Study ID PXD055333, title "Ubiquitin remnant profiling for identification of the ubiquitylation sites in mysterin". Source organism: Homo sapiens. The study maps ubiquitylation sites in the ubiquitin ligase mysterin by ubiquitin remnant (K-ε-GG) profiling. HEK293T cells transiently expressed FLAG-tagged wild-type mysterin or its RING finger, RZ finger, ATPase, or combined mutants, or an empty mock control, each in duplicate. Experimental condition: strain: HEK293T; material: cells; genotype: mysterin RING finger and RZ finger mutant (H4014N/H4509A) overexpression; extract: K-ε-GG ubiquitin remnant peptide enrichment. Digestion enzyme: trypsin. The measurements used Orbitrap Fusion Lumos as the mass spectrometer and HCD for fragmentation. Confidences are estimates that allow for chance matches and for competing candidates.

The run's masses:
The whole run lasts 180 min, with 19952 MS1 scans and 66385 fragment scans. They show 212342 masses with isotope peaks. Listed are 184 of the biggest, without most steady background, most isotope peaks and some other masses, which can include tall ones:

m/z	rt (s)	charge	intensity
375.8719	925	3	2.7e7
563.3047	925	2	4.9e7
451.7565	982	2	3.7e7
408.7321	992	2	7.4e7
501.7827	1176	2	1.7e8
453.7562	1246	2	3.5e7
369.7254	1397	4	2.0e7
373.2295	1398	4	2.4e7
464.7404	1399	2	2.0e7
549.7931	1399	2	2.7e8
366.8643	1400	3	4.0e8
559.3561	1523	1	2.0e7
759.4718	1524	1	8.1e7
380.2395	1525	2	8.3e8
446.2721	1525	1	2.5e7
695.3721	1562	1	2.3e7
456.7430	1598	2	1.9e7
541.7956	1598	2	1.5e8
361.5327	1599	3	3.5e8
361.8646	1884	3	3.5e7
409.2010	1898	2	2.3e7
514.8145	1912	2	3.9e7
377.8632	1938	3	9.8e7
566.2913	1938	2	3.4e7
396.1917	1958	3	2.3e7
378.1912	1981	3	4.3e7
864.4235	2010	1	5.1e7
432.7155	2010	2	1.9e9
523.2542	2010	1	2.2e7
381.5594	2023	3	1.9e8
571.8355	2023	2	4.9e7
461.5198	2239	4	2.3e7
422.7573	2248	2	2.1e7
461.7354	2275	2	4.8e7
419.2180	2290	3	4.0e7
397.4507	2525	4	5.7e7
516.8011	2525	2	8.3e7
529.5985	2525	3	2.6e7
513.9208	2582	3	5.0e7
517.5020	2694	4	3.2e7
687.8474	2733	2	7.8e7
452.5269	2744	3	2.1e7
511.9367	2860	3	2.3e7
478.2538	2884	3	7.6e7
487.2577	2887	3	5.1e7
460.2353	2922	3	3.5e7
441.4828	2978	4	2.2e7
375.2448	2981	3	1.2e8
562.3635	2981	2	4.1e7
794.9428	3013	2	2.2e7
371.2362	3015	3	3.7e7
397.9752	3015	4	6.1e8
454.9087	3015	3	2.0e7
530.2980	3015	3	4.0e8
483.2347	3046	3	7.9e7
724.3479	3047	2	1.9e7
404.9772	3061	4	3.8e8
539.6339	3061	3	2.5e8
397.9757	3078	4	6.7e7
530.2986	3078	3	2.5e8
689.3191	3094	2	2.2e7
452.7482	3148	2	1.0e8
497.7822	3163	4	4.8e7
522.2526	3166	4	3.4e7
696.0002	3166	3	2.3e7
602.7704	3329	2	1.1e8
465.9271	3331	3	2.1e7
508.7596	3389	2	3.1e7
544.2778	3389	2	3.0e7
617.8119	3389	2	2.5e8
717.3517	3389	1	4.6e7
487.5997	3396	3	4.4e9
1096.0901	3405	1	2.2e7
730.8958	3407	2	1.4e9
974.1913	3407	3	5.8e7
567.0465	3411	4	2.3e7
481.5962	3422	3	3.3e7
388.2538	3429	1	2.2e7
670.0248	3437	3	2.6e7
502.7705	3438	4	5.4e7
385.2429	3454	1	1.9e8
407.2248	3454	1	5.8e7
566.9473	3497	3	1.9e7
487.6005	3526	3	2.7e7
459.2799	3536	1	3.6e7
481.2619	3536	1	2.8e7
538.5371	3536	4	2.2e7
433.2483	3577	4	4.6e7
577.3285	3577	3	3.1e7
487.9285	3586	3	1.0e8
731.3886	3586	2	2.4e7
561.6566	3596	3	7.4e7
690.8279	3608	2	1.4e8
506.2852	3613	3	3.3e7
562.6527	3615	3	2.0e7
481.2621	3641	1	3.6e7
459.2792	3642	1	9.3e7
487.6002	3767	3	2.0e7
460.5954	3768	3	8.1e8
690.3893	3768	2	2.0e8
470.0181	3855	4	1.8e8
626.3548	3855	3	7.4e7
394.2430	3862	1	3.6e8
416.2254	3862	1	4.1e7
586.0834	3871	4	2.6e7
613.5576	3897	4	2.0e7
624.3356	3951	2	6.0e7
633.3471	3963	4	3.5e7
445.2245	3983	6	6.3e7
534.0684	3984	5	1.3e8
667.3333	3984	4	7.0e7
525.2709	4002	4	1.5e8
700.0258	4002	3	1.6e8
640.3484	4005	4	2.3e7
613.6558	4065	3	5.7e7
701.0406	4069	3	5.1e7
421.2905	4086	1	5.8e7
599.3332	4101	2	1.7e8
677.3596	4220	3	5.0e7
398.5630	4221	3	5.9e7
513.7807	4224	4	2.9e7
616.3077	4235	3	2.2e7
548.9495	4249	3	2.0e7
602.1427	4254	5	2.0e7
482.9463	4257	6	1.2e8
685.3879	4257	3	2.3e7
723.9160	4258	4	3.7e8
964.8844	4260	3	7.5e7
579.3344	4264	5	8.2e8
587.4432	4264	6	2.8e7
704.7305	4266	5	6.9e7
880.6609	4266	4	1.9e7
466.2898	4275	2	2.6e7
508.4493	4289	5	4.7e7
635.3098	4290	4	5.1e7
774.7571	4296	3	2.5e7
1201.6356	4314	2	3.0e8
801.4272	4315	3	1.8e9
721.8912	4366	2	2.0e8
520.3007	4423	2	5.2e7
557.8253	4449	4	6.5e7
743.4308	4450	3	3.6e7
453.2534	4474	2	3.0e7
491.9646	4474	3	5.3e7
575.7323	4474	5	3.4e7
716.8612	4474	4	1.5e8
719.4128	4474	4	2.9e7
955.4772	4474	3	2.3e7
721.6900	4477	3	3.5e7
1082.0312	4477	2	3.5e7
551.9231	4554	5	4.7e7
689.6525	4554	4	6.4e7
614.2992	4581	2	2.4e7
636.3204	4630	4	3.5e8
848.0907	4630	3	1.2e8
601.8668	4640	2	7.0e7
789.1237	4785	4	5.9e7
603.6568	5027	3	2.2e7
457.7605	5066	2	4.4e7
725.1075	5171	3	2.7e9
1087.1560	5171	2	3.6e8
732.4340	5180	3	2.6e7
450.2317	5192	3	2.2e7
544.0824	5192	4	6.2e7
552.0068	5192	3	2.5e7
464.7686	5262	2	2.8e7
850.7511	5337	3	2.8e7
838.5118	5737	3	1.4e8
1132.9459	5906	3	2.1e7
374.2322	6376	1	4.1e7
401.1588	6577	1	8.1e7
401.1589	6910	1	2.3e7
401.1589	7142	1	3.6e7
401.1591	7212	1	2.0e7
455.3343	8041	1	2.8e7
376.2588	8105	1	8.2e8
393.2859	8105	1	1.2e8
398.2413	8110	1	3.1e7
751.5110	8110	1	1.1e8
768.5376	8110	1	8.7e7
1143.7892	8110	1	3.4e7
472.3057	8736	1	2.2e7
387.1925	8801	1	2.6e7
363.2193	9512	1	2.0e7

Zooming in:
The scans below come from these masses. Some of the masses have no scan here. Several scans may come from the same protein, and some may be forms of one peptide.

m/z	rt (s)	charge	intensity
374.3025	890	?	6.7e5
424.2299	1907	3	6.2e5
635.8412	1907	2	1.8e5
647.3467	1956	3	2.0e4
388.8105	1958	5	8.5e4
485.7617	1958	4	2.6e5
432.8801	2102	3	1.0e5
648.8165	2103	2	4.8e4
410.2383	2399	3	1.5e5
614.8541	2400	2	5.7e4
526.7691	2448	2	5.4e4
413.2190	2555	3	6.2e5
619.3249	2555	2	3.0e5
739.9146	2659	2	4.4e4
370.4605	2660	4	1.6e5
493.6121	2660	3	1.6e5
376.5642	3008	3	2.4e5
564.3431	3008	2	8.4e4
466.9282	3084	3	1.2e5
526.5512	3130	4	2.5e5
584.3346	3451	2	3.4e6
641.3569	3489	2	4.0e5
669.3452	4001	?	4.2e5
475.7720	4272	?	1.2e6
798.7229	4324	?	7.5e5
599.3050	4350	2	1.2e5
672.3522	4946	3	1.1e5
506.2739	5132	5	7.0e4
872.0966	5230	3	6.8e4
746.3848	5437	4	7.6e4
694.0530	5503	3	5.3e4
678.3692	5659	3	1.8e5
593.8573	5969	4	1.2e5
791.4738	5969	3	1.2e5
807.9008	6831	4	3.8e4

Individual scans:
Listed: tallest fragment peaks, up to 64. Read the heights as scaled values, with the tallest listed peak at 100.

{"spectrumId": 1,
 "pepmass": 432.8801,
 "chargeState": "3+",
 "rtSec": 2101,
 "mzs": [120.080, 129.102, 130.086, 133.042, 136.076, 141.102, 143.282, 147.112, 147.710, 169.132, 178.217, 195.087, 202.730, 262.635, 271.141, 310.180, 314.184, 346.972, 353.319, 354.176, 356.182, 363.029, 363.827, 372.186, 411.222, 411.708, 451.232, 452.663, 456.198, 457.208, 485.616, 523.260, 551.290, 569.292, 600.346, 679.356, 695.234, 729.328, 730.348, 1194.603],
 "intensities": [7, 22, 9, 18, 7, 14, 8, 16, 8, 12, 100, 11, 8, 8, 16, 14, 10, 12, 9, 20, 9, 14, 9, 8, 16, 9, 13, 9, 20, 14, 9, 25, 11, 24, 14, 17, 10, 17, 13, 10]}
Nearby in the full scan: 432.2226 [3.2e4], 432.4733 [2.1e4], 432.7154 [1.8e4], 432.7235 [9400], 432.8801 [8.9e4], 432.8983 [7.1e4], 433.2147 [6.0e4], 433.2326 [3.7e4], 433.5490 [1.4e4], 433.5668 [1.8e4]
Sequences that fit:
1. EK[GG]PVC[Carbamidomethyl]GTTYK: confident, 99%
Source protein: Caprin-1 (CAPRIN1, Q14444)
Marked peaks:
y1-H2O: 129.102
y1-NH3: 130.086
imm(C(cam)): 133.042
imm(Y): 136.076
y1: 147.112
y2: 310.180
b2-H2O: 354.176
b2: 372.186
y3: 411.222
b3-H2O: 451.232
b4-NH3: 551.290
y5: 569.292
y6: 729.328

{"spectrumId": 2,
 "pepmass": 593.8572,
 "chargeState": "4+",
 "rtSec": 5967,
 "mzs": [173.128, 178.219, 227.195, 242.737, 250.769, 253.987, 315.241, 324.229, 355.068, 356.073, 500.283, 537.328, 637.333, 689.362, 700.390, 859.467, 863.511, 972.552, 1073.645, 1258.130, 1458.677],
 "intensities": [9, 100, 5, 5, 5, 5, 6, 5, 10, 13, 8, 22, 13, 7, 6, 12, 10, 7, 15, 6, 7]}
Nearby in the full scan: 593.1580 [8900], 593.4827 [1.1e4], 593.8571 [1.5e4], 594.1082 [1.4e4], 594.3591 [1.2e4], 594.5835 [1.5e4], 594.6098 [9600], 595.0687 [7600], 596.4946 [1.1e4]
Sequences that fit:
1. KWTTTALGLLTIPIIIHPIDR: probable, 90%
Source protein: Mitochondrial fission process protein 1 (MTFP1, Q9UDX5)
Marked peaks:
int(IPI): 324.229
y4: 500.283
y9++: 537.328
b6: 689.362
b8: 859.467
y7: 863.511
b9: 972.552
y9: 1073.645

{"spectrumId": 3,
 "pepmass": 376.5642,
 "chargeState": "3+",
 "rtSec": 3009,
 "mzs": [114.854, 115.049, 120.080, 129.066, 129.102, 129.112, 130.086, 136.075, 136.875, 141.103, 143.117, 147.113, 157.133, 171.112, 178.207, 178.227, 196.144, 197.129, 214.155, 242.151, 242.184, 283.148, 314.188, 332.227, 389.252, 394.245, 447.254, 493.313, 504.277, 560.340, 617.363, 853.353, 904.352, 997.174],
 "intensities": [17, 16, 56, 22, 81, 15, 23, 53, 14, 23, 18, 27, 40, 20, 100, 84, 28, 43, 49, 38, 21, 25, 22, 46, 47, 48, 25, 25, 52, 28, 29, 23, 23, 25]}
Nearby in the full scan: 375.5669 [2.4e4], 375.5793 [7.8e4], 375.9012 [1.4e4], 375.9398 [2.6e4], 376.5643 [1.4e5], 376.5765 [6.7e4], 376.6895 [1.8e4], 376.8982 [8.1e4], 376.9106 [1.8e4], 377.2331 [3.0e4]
Sequences that fit:
1. QILGVIDK[GG]K: confident, 99%
Source protein: Caprin-1 (CAPRIN1, Q14444)
Marked peaks:
y1-H2O: 129.102
y1-NH3: 130.086
y1: 147.113
a2: 214.155
b2: 242.151
y2: 389.252
b4-H2O: 394.245
b5-H2O: 493.313
y3: 504.277
y4: 617.363

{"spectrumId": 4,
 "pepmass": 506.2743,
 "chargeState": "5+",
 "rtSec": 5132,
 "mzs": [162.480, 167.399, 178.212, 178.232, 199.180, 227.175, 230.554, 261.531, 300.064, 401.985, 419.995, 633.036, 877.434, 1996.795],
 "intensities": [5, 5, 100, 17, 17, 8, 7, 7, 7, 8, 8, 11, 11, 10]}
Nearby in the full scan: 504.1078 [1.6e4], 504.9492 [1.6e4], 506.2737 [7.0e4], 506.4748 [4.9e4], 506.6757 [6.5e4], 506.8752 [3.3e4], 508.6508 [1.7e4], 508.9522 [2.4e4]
Sequences that fit:
1. IITADPK[GG]KELENLATSLEHYK: unlikely, 30%
2. IITADPKK[GG]ELENLATSLEHYK: unlikely, 30%
Source protein: KIF-binding protein (KIFBP, Q96EK5), if the peptide is right
Marked peaks for the leading candidate:
a2: 199.180
b2: 227.175
y7: 877.434

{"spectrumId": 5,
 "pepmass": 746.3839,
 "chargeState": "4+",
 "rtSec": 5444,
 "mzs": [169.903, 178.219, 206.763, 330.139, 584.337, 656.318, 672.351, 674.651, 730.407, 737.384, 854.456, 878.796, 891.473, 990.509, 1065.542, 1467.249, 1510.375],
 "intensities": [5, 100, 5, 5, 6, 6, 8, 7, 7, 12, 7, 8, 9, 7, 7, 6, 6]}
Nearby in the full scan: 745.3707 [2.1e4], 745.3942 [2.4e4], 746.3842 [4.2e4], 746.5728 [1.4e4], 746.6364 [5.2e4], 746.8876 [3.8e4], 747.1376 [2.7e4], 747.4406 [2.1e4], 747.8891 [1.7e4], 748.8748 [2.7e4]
Sequences that fit: unassigned

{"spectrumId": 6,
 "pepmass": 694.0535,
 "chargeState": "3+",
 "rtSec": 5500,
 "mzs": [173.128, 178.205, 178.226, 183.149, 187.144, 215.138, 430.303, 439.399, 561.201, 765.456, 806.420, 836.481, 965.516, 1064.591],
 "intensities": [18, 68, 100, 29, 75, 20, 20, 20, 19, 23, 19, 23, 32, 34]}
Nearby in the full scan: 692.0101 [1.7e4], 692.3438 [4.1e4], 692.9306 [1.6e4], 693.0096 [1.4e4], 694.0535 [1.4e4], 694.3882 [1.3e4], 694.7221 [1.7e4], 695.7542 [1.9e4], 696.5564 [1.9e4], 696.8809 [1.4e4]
Sequences that fit:
1. TLGAGAFGK[GG]VVEATAYGLIK: probable, 90%
Source protein: Mast/stem cell growth factor receptor Kit (KIT, P10721)
Marked peaks:
y3++: 187.144
b2: 215.138
y4: 430.303
y7: 765.456
y8: 836.481
y9: 965.516
y10: 1064.591

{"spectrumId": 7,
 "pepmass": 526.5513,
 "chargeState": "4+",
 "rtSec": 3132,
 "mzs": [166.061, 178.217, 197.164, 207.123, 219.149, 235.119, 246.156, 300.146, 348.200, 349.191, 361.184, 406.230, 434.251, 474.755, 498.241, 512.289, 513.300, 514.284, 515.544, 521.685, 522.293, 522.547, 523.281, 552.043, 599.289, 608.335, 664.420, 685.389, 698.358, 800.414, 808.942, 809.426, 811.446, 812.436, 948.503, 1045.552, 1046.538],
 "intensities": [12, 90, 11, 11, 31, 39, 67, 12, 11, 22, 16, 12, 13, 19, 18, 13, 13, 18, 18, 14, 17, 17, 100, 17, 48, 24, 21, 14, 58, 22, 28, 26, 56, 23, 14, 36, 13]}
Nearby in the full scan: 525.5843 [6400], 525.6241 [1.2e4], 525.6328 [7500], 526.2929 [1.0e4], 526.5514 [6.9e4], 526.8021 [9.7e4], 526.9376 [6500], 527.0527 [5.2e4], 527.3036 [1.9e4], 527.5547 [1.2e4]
Sequences that fit:
1. K[GG]IFVGTKGIPHLVTHDAR: possible, 50%
2. KIFVGTK[GG]GIPHLVTHDAR: possible, 45%
Source protein: Small ribosomal subunit protein eS4, X isoform (RPS4X, P62701)
Marked peaks for the leading candidate:
int(PH-CO): 207.123
int(PH): 235.119
y2: 246.156
y5++: 300.146
y9+++: 349.191
y3: 361.184
y7++: 406.230
y8++: 474.755
y4: 498.241
y9-H2O++: 514.284
precursor-NH3++++: 522.293
precursor-NH3++++ iso1: 522.547
y9++: 523.281
y5: 599.289
y11++: 608.335
y6: 698.358
y7: 811.446
y8: 948.503
y9: 1045.552

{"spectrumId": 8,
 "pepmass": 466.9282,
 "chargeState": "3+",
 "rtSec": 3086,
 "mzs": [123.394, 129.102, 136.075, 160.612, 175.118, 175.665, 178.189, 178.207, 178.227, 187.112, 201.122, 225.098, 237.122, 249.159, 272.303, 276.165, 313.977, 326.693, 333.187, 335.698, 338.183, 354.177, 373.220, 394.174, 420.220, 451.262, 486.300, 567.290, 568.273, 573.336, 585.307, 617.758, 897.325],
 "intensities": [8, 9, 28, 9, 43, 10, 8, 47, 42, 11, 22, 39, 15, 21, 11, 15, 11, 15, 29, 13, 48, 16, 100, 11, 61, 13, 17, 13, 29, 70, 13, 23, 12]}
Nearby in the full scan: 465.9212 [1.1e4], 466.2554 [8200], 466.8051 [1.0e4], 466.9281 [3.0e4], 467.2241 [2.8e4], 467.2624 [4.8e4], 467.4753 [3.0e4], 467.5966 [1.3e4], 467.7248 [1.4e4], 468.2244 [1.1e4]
Sequences that fit:
1. QK[GG]VDLQSLPTR: confident, 99%
Source protein: Protein dpy-30 homolog (DPY30, Q9C005)
Marked peaks:
y1: 175.118
y3++: 187.112
y2: 276.165
b2-NH3: 354.177
y3: 373.220
y4: 486.300
b4-H2O: 567.290
b4-NH3: 568.273
y5: 573.336
b4: 585.307

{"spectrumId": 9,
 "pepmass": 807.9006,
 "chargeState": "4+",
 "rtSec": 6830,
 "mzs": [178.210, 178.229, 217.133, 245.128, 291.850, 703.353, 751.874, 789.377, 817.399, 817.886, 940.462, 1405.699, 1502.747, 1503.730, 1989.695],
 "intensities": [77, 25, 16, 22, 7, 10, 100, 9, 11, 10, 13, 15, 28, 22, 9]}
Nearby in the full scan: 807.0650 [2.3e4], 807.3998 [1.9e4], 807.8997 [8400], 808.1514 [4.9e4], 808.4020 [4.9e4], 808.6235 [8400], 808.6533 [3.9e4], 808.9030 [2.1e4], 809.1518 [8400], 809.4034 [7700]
Sequences that fit:
1. DLTKM[Oxidation]GM[Oxidation]IQLQNPSHPTGLLC[Carbamidomethyl]K[GG]ANQMR: possible, 50%
2. SVVQQYLDVVGYPFMPPYWGLGFHLC[Carbamidomethyl]R: unlikely, 20%
Source protein: Zinc finger and BTB domain-containing protein 16 (ZBTB16, Q05516), if the peptide is right
Marked peaks for the leading candidate:
b12++: 703.353
b13++: 751.874
b12: 1405.699
b13: 1502.747

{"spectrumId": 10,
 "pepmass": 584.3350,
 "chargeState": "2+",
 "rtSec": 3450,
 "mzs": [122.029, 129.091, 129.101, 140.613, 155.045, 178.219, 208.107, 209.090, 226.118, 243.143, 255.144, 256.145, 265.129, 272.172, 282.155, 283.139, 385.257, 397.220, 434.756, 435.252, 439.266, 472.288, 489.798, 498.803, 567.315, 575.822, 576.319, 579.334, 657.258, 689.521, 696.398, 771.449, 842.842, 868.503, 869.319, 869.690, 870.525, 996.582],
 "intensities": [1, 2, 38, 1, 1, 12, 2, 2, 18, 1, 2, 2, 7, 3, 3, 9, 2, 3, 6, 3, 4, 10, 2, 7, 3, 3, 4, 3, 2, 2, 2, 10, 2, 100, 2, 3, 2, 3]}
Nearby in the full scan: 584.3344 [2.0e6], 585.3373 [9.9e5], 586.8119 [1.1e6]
Sequences that fit:
1. GNKPWISLPR: confident, 99%
Source protein: Small ribosomal subunit protein eS4, X isoform (RPS4X, P62701) (or a close relative)
Marked peaks:
b2-NH3: 155.045
y2-NH3: 255.144
y2: 272.172
b3-H2O: 282.155
b3-NH3: 283.139
y3: 385.257
b4: 397.220
y7++: 434.756
y4: 472.288
y8-H2O++: 489.798
y8++: 498.803
precursor-NH3++: 575.822
precursor-NH3++ iso1: 576.319
y6: 771.449
y7: 868.503

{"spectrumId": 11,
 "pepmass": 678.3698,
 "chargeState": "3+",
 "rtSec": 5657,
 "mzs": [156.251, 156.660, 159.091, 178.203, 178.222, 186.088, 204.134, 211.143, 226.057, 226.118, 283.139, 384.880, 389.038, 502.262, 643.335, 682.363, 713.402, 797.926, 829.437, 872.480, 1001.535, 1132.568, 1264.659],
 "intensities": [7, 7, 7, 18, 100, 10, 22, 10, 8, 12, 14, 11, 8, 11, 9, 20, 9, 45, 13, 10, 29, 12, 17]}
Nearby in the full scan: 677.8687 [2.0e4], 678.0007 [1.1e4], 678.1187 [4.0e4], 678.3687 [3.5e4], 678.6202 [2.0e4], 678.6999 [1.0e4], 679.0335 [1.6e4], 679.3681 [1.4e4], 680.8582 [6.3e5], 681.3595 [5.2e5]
Sequences that fit: none found

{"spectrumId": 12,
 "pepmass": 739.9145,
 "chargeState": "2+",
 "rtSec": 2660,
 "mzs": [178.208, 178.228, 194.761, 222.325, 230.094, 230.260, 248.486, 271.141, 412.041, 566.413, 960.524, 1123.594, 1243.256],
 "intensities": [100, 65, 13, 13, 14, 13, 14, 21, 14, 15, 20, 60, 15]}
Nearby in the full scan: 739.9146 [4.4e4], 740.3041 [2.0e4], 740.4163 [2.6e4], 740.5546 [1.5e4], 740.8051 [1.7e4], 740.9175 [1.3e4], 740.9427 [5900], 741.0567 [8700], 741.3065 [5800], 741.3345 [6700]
Sequences that fit:
1. LK[GG]YALTGDEVKK: possible, 60%
Source protein: Small ribosomal subunit protein eS4, X isoform (RPS4X, P62701) (or a close relative), if the peptide is right
Marked peaks:
y9: 960.524
y10: 1123.594

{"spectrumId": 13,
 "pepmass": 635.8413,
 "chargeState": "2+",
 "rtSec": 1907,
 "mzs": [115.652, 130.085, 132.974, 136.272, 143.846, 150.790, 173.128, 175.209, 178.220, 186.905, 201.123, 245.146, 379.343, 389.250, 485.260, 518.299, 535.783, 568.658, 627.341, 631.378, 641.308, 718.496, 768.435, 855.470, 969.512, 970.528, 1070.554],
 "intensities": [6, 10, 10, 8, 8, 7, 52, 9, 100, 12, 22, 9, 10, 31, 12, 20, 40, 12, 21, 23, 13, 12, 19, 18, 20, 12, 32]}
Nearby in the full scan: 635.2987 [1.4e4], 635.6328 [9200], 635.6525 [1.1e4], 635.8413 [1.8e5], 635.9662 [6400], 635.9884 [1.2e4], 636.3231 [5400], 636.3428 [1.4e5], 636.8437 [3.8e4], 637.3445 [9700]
Sequences that fit:
1. SLTNSHLEK[GG]K: probable, 85%
2. SLTNSHLEKK[GG]: unlikely, 15%
Source protein: Sodium-coupled neutral amino acid symporter 1 (SLC38A1, Q9H2H9)
Marked peaks for the leading candidate:
y1-NH3: 130.085
a2: 173.128
b2: 201.123
y2: 389.250
y7++: 485.260
y3: 518.299
y8++: 535.783
y4: 631.378
y5: 768.435
y6: 855.470
y7: 969.512
y8: 1070.554

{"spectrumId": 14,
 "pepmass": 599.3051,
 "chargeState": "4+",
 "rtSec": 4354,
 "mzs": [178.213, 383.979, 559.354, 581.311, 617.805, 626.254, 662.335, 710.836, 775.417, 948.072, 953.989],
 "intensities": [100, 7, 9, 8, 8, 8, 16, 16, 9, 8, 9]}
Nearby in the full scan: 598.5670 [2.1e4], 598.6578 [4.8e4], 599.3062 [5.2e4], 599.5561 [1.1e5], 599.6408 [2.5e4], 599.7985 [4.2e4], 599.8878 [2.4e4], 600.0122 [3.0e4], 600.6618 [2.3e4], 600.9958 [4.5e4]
Sequences that fit:
1. K[GG]KAVQFGTGELC[Carbamidomethyl]DAISAVEEK: unlikely, 30%
2. KK[GG]AVQFGTGELC[Carbamidomethyl]DAISAVEEK: unlikely, 30%
Source protein: KIF-binding protein (KIFBP, Q96EK5), if the peptide is right
Marked peaks for the leading candidate:
y11++: 617.805
y6: 662.335
y13++: 710.836
y7: 775.417

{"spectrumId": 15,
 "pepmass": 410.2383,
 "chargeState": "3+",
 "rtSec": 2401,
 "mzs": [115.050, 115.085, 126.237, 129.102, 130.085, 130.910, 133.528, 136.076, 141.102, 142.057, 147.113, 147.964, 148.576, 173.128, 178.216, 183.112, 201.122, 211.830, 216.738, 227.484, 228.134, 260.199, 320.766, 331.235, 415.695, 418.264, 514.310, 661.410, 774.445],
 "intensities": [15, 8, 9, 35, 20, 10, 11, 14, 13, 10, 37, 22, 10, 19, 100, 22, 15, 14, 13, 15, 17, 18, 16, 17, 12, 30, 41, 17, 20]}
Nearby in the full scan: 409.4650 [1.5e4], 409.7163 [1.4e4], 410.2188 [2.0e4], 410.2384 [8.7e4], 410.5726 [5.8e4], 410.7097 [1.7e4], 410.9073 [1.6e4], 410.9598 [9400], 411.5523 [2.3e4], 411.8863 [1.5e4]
Sequences that fit:
1. INNLNK[GG]SALK: confident, 99%
Source protein: KIF-binding protein (KIFBP, Q96EK5)
Marked peaks:
y1-H2O: 129.102
y1-NH3: 130.085
y1: 147.113
y4-NH3++: 201.122
b2: 228.134
y2: 260.199
y3: 331.235
y4: 418.264
y6: 774.445

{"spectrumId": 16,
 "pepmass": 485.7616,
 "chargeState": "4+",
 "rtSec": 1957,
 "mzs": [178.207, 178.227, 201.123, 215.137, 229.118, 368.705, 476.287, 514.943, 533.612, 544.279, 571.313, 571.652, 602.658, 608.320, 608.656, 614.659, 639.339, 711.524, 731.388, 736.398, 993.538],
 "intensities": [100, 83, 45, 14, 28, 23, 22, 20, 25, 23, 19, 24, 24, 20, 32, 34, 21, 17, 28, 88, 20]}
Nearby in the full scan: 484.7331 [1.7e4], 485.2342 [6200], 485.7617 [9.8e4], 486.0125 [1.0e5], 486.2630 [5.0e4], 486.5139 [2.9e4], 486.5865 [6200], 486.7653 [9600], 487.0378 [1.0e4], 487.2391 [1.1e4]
Sequences that fit:
1. VELHKNPEKEPYK[GG]SK: probable, 95%
Source protein: KIF-binding protein (KIFBP, Q96EK5)
Marked peaks:
a2: 201.123
b2: 229.118
y5++: 368.705
y3: 476.287
y12+++: 533.612
y13+++: 571.313
y13+++ iso1: 571.652
y4: 639.339
y11++: 731.388
y5: 736.398
y7: 993.538

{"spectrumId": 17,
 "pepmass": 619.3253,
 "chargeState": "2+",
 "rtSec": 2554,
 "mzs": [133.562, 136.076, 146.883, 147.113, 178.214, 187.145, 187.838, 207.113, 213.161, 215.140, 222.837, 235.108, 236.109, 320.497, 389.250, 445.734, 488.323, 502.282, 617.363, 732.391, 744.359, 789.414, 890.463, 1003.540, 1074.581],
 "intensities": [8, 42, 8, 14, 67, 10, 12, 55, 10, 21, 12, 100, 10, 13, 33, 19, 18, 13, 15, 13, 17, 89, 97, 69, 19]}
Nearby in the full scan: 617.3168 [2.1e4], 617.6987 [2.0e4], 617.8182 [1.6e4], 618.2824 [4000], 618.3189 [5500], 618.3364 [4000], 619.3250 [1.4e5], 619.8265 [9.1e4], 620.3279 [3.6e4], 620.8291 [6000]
Sequences that fit:
1. YALTGDEVK[GG]K: probable, 90%
2. YALTGDEVKK[GG]: unlikely, 5%
Source protein: Small ribosomal subunit protein eS4, X isoform (RPS4X, P62701) (or a close relative)
Marked peaks for the leading candidate:
imm(Y): 136.076
y1: 147.113
int(LT-CO): 187.145
a2: 207.113
int(LT): 215.140
b2: 235.108
y2: 389.250
y7++: 445.734
y3: 488.323
y8++: 502.282
y4: 617.363
y5: 732.391
y6: 789.414
y7: 890.463
y8: 1003.540
y9: 1074.581

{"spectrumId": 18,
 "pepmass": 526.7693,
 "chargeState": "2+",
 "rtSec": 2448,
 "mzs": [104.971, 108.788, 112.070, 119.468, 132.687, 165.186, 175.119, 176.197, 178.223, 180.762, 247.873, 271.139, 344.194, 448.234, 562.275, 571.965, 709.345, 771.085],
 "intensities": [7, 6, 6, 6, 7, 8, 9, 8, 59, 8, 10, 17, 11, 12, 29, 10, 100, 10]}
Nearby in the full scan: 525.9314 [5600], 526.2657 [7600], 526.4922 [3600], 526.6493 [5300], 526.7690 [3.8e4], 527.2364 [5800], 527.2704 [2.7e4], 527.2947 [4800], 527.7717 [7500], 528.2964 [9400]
Sequences that fit:
1. TK[GG]FNLC[Carbamidomethyl]R: confident, 99%
Source protein: Sodium-coupled neutral amino acid symporter 1 (SLC38A1, Q9H2H9)
Marked peaks:
y1: 175.119
b2: 344.194
y3: 448.234
y4: 562.275
y5: 709.345

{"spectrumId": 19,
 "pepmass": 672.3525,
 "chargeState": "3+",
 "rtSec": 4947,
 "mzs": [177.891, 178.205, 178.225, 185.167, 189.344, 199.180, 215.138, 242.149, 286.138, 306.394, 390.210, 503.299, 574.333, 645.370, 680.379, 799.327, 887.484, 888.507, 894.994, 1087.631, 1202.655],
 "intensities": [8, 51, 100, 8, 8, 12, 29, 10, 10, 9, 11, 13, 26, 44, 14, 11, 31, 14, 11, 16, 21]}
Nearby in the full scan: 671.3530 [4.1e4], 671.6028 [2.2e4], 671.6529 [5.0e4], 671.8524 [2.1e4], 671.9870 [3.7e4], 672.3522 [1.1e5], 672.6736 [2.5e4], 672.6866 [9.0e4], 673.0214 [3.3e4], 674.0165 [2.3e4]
Sequences that fit:
1. ELGLDEGVDSLK[GG]AAIQSR: probable, 90%
Source protein: DnaJ homolog subfamily C member 9 (DNAJC9, Q8WXX5)
Marked peaks:
a2: 215.138
y3: 390.210
y4: 503.299
y5: 574.333
y6: 645.370
y9: 1087.631
y10: 1202.655

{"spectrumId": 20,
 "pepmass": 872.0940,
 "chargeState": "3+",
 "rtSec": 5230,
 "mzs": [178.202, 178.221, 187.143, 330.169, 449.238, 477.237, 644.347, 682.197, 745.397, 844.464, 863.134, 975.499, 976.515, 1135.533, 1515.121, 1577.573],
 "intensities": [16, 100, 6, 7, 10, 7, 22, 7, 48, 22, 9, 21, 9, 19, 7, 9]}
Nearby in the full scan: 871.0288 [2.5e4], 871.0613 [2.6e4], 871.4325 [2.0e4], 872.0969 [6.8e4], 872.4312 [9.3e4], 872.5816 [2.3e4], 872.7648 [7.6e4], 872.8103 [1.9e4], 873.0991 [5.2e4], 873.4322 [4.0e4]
Sequences that fit:
1. ITDFIK[GG]FDTGNLC[Carbamidomethyl]MVTGGANLGR: probable, 90%
Source protein: Small ribosomal subunit protein eS4, X isoform (RPS4X, P62701)
Marked peaks:
a2: 187.143
b3: 330.169
a4: 449.238
b4: 477.237
y7: 644.347
y8: 745.397
y9: 844.464
y10: 975.499
y11: 1135.533

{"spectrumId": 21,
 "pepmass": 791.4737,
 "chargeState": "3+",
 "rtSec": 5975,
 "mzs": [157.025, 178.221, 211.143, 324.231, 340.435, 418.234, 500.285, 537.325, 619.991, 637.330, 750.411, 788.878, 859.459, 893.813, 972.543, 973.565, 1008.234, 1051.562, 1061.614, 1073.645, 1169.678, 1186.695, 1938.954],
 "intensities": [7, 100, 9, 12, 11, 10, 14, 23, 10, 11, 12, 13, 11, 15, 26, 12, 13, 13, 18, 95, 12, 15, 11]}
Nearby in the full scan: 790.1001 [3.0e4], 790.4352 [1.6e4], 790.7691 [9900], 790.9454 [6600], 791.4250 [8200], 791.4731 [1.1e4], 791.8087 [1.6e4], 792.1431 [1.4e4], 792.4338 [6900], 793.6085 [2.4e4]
Same neutral mass as scan 2, in a different charge state and at about the same time. The peaks in common include that scan's b8, b9, y4, y9 and y9++.
Sequences that fit:
1. KWTTTALGLLTIPIIIHPIDR: probable, 90%
Source protein: Mitochondrial fission process protein 1 (MTFP1, Q9UDX5)
Marked peaks:
int(IP): 211.143
y4: 500.285
y9++: 537.325
y5: 637.330
y6: 750.411
b8: 859.459
b9: 972.543
y9: 1073.645
b11-NH3: 1169.678
b11: 1186.695

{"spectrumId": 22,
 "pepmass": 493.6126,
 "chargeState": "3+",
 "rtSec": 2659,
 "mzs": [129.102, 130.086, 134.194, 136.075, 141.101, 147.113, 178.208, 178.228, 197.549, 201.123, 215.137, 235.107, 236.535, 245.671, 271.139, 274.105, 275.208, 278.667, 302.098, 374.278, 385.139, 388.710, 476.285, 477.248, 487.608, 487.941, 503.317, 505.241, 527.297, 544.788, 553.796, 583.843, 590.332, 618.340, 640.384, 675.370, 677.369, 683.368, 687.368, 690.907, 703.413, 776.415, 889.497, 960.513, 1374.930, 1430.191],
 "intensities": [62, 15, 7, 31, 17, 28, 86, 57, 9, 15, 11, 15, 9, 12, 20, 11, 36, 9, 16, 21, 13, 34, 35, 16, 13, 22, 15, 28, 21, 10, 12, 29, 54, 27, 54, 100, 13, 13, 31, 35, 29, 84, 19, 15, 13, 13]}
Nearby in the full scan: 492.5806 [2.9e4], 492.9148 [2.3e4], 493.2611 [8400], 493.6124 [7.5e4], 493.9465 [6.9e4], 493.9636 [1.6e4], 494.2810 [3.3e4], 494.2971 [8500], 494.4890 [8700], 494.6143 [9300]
Sequences that fit:
1. LK[GG]YALTGDEVKK: confident, 99%
Source protein: Small ribosomal subunit protein eS4, X isoform (RPS4X, P62701) (or a close relative)
Marked peaks:
y1-H2O: 129.102
y1-NH3: 130.086
imm(Y): 136.075
y1: 147.113
int(LT): 215.137
int(YA): 235.107
int(TGD): 274.105
y2: 275.208
int(GDE): 302.098
y3: 374.278
y7++: 388.710
int(K[GG]YA): 477.248
precursor-H2O+++: 487.608
precursor-NH3+++: 487.941
y4: 503.317
y10-NH3++: 553.796
b4: 590.332
y5: 618.340
y6: 675.370
y11++: 683.368
b5: 703.413
y7: 776.415
y8: 889.497

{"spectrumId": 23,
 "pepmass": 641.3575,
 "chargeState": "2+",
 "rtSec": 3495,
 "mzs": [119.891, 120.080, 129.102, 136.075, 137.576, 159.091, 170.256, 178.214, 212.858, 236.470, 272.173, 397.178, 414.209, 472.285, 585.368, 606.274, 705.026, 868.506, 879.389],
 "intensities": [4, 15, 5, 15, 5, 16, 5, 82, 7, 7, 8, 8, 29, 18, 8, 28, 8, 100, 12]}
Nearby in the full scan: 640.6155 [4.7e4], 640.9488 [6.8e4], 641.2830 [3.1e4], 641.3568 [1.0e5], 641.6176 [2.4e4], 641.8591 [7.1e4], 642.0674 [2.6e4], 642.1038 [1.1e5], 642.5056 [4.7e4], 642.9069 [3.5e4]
Against scan 10, the neutral mass is about 114.04 Da heavier. Recurring here: that scan's y2, y4 and y7.
Sequences that fit:
1. GNK[GG]PWISLPR: probable, 90%
Source protein: Small ribosomal subunit protein eS4, X isoform (RPS4X, P62701) (or a close relative)
Marked peaks:
imm(W): 159.091
y2: 272.173
b3-NH3: 397.178
b3: 414.209
y4: 472.285
y5: 585.368
y7: 868.506

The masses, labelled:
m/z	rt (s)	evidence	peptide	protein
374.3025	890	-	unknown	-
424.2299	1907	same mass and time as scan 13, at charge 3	SLTNSHLEK[GG]K (site uncertain)	SLC38A1
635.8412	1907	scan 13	SLTNSHLEK[GG]K (site uncertain)	SLC38A1
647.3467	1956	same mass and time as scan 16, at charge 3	VELHKNPEKEPYK[GG]SK	KIFBP
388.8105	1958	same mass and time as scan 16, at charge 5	VELHKNPEKEPYK[GG]SK	KIFBP
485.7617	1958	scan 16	VELHKNPEKEPYK[GG]SK	KIFBP
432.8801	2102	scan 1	EK[GG]PVC[Carbamidomethyl]GTTYK	CAPRIN1
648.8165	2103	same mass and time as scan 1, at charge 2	EK[GG]PVC[Carbamidomethyl]GTTYK	CAPRIN1
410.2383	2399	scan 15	INNLNK[GG]SALK	KIFBP
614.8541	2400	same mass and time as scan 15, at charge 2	INNLNK[GG]SALK	KIFBP
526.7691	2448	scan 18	TK[GG]FNLC[Carbamidomethyl]R	SLC38A1
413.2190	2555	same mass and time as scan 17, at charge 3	YALTGDEVK[GG]K (site uncertain)	RPS4X (or a close relative)
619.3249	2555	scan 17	YALTGDEVK[GG]K (site uncertain)	RPS4X (or a close relative)
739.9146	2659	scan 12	LK[GG]YALTGDEVKK (uncertain)	RPS4X (or a close relative), if the peptide is right
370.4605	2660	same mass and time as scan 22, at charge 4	LK[GG]YALTGDEVKK	RPS4X (or a close relative)
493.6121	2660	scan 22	LK[GG]YALTGDEVKK	RPS4X (or a close relative)
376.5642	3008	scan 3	QILGVIDK[GG]K	CAPRIN1
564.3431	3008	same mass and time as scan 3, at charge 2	QILGVIDK[GG]K	CAPRIN1
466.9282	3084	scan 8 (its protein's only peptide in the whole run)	QK[GG]VDLQSLPTR	DPY30 (rests on one peptide)
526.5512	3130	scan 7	K[GG]IFVGTKGIPHLVTHDAR (site uncertain)	RPS4X
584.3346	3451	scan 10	GNKPWISLPR	RPS4X (or a close relative)
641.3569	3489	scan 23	GNK[GG]PWISLPR	RPS4X (or a close relative)
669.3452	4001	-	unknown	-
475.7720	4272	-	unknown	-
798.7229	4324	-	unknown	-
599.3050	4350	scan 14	K[GG]KAVQFGTGELC[Carbamidomethyl]DAISAVEEK (only a guess)	KIFBP, if the peptide is right
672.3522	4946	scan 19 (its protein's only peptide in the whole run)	ELGLDEGVDSLK[GG]AAIQSR	DNAJC9 (rests on one peptide)
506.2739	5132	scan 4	IITADPK[GG]KELENLATSLEHYK (only a guess)	KIFBP, if the peptide is right
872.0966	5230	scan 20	ITDFIK[GG]FDTGNLC[Carbamidomethyl]MVTGGANLGR	RPS4X
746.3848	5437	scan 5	unknown	-
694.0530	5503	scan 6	TLGAGAFGK[GG]VVEATAYGLIK	KIT
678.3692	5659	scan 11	unknown	-
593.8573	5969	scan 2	KWTTTALGLLTIPIIIHPIDR	MTFP1
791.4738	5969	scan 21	KWTTTALGLLTIPIIIHPIDR	MTFP1
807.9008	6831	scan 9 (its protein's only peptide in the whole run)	DLTKM[Oxidation]GM[Oxidation]IQLQNPSHPTGLLC[Carbamidomethyl]K[GG]ANQMR (only a guess)	ZBTB16, if the peptide is right (rests on one peptide)

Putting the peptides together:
- Scans 1 and 3: 2 peptides of Caprin-1 (CAPRIN1, Q14444). These scans cover residues 56-64 and 222-231 of its 709 residues.
- Scans 7, 10, 17, 20, 22 and 23: 5 peptides of Small ribosomal subunit protein eS4, X isoform (RPS4X, P62701). These scans cover residues 52-63, 128-145, 169-191 and 231-240 of its 263 residues. 3 of the peptides could also come from a close relative. Scan 12 may belong here too.
- Scans 13 and 18: 2 peptides of Sodium-coupled neutral amino acid symporter 1 (SLC38A1, Q9H2H9). These scans cover residues 52-61 and 386-392 of its 487 residues.
- Scans 15 and 16: 2 peptides of KIF-binding protein (KIFBP, Q96EK5). These scans cover residues 22-36 and 506-515 of its 621 residues. Scans 4 and 14 may belong here too.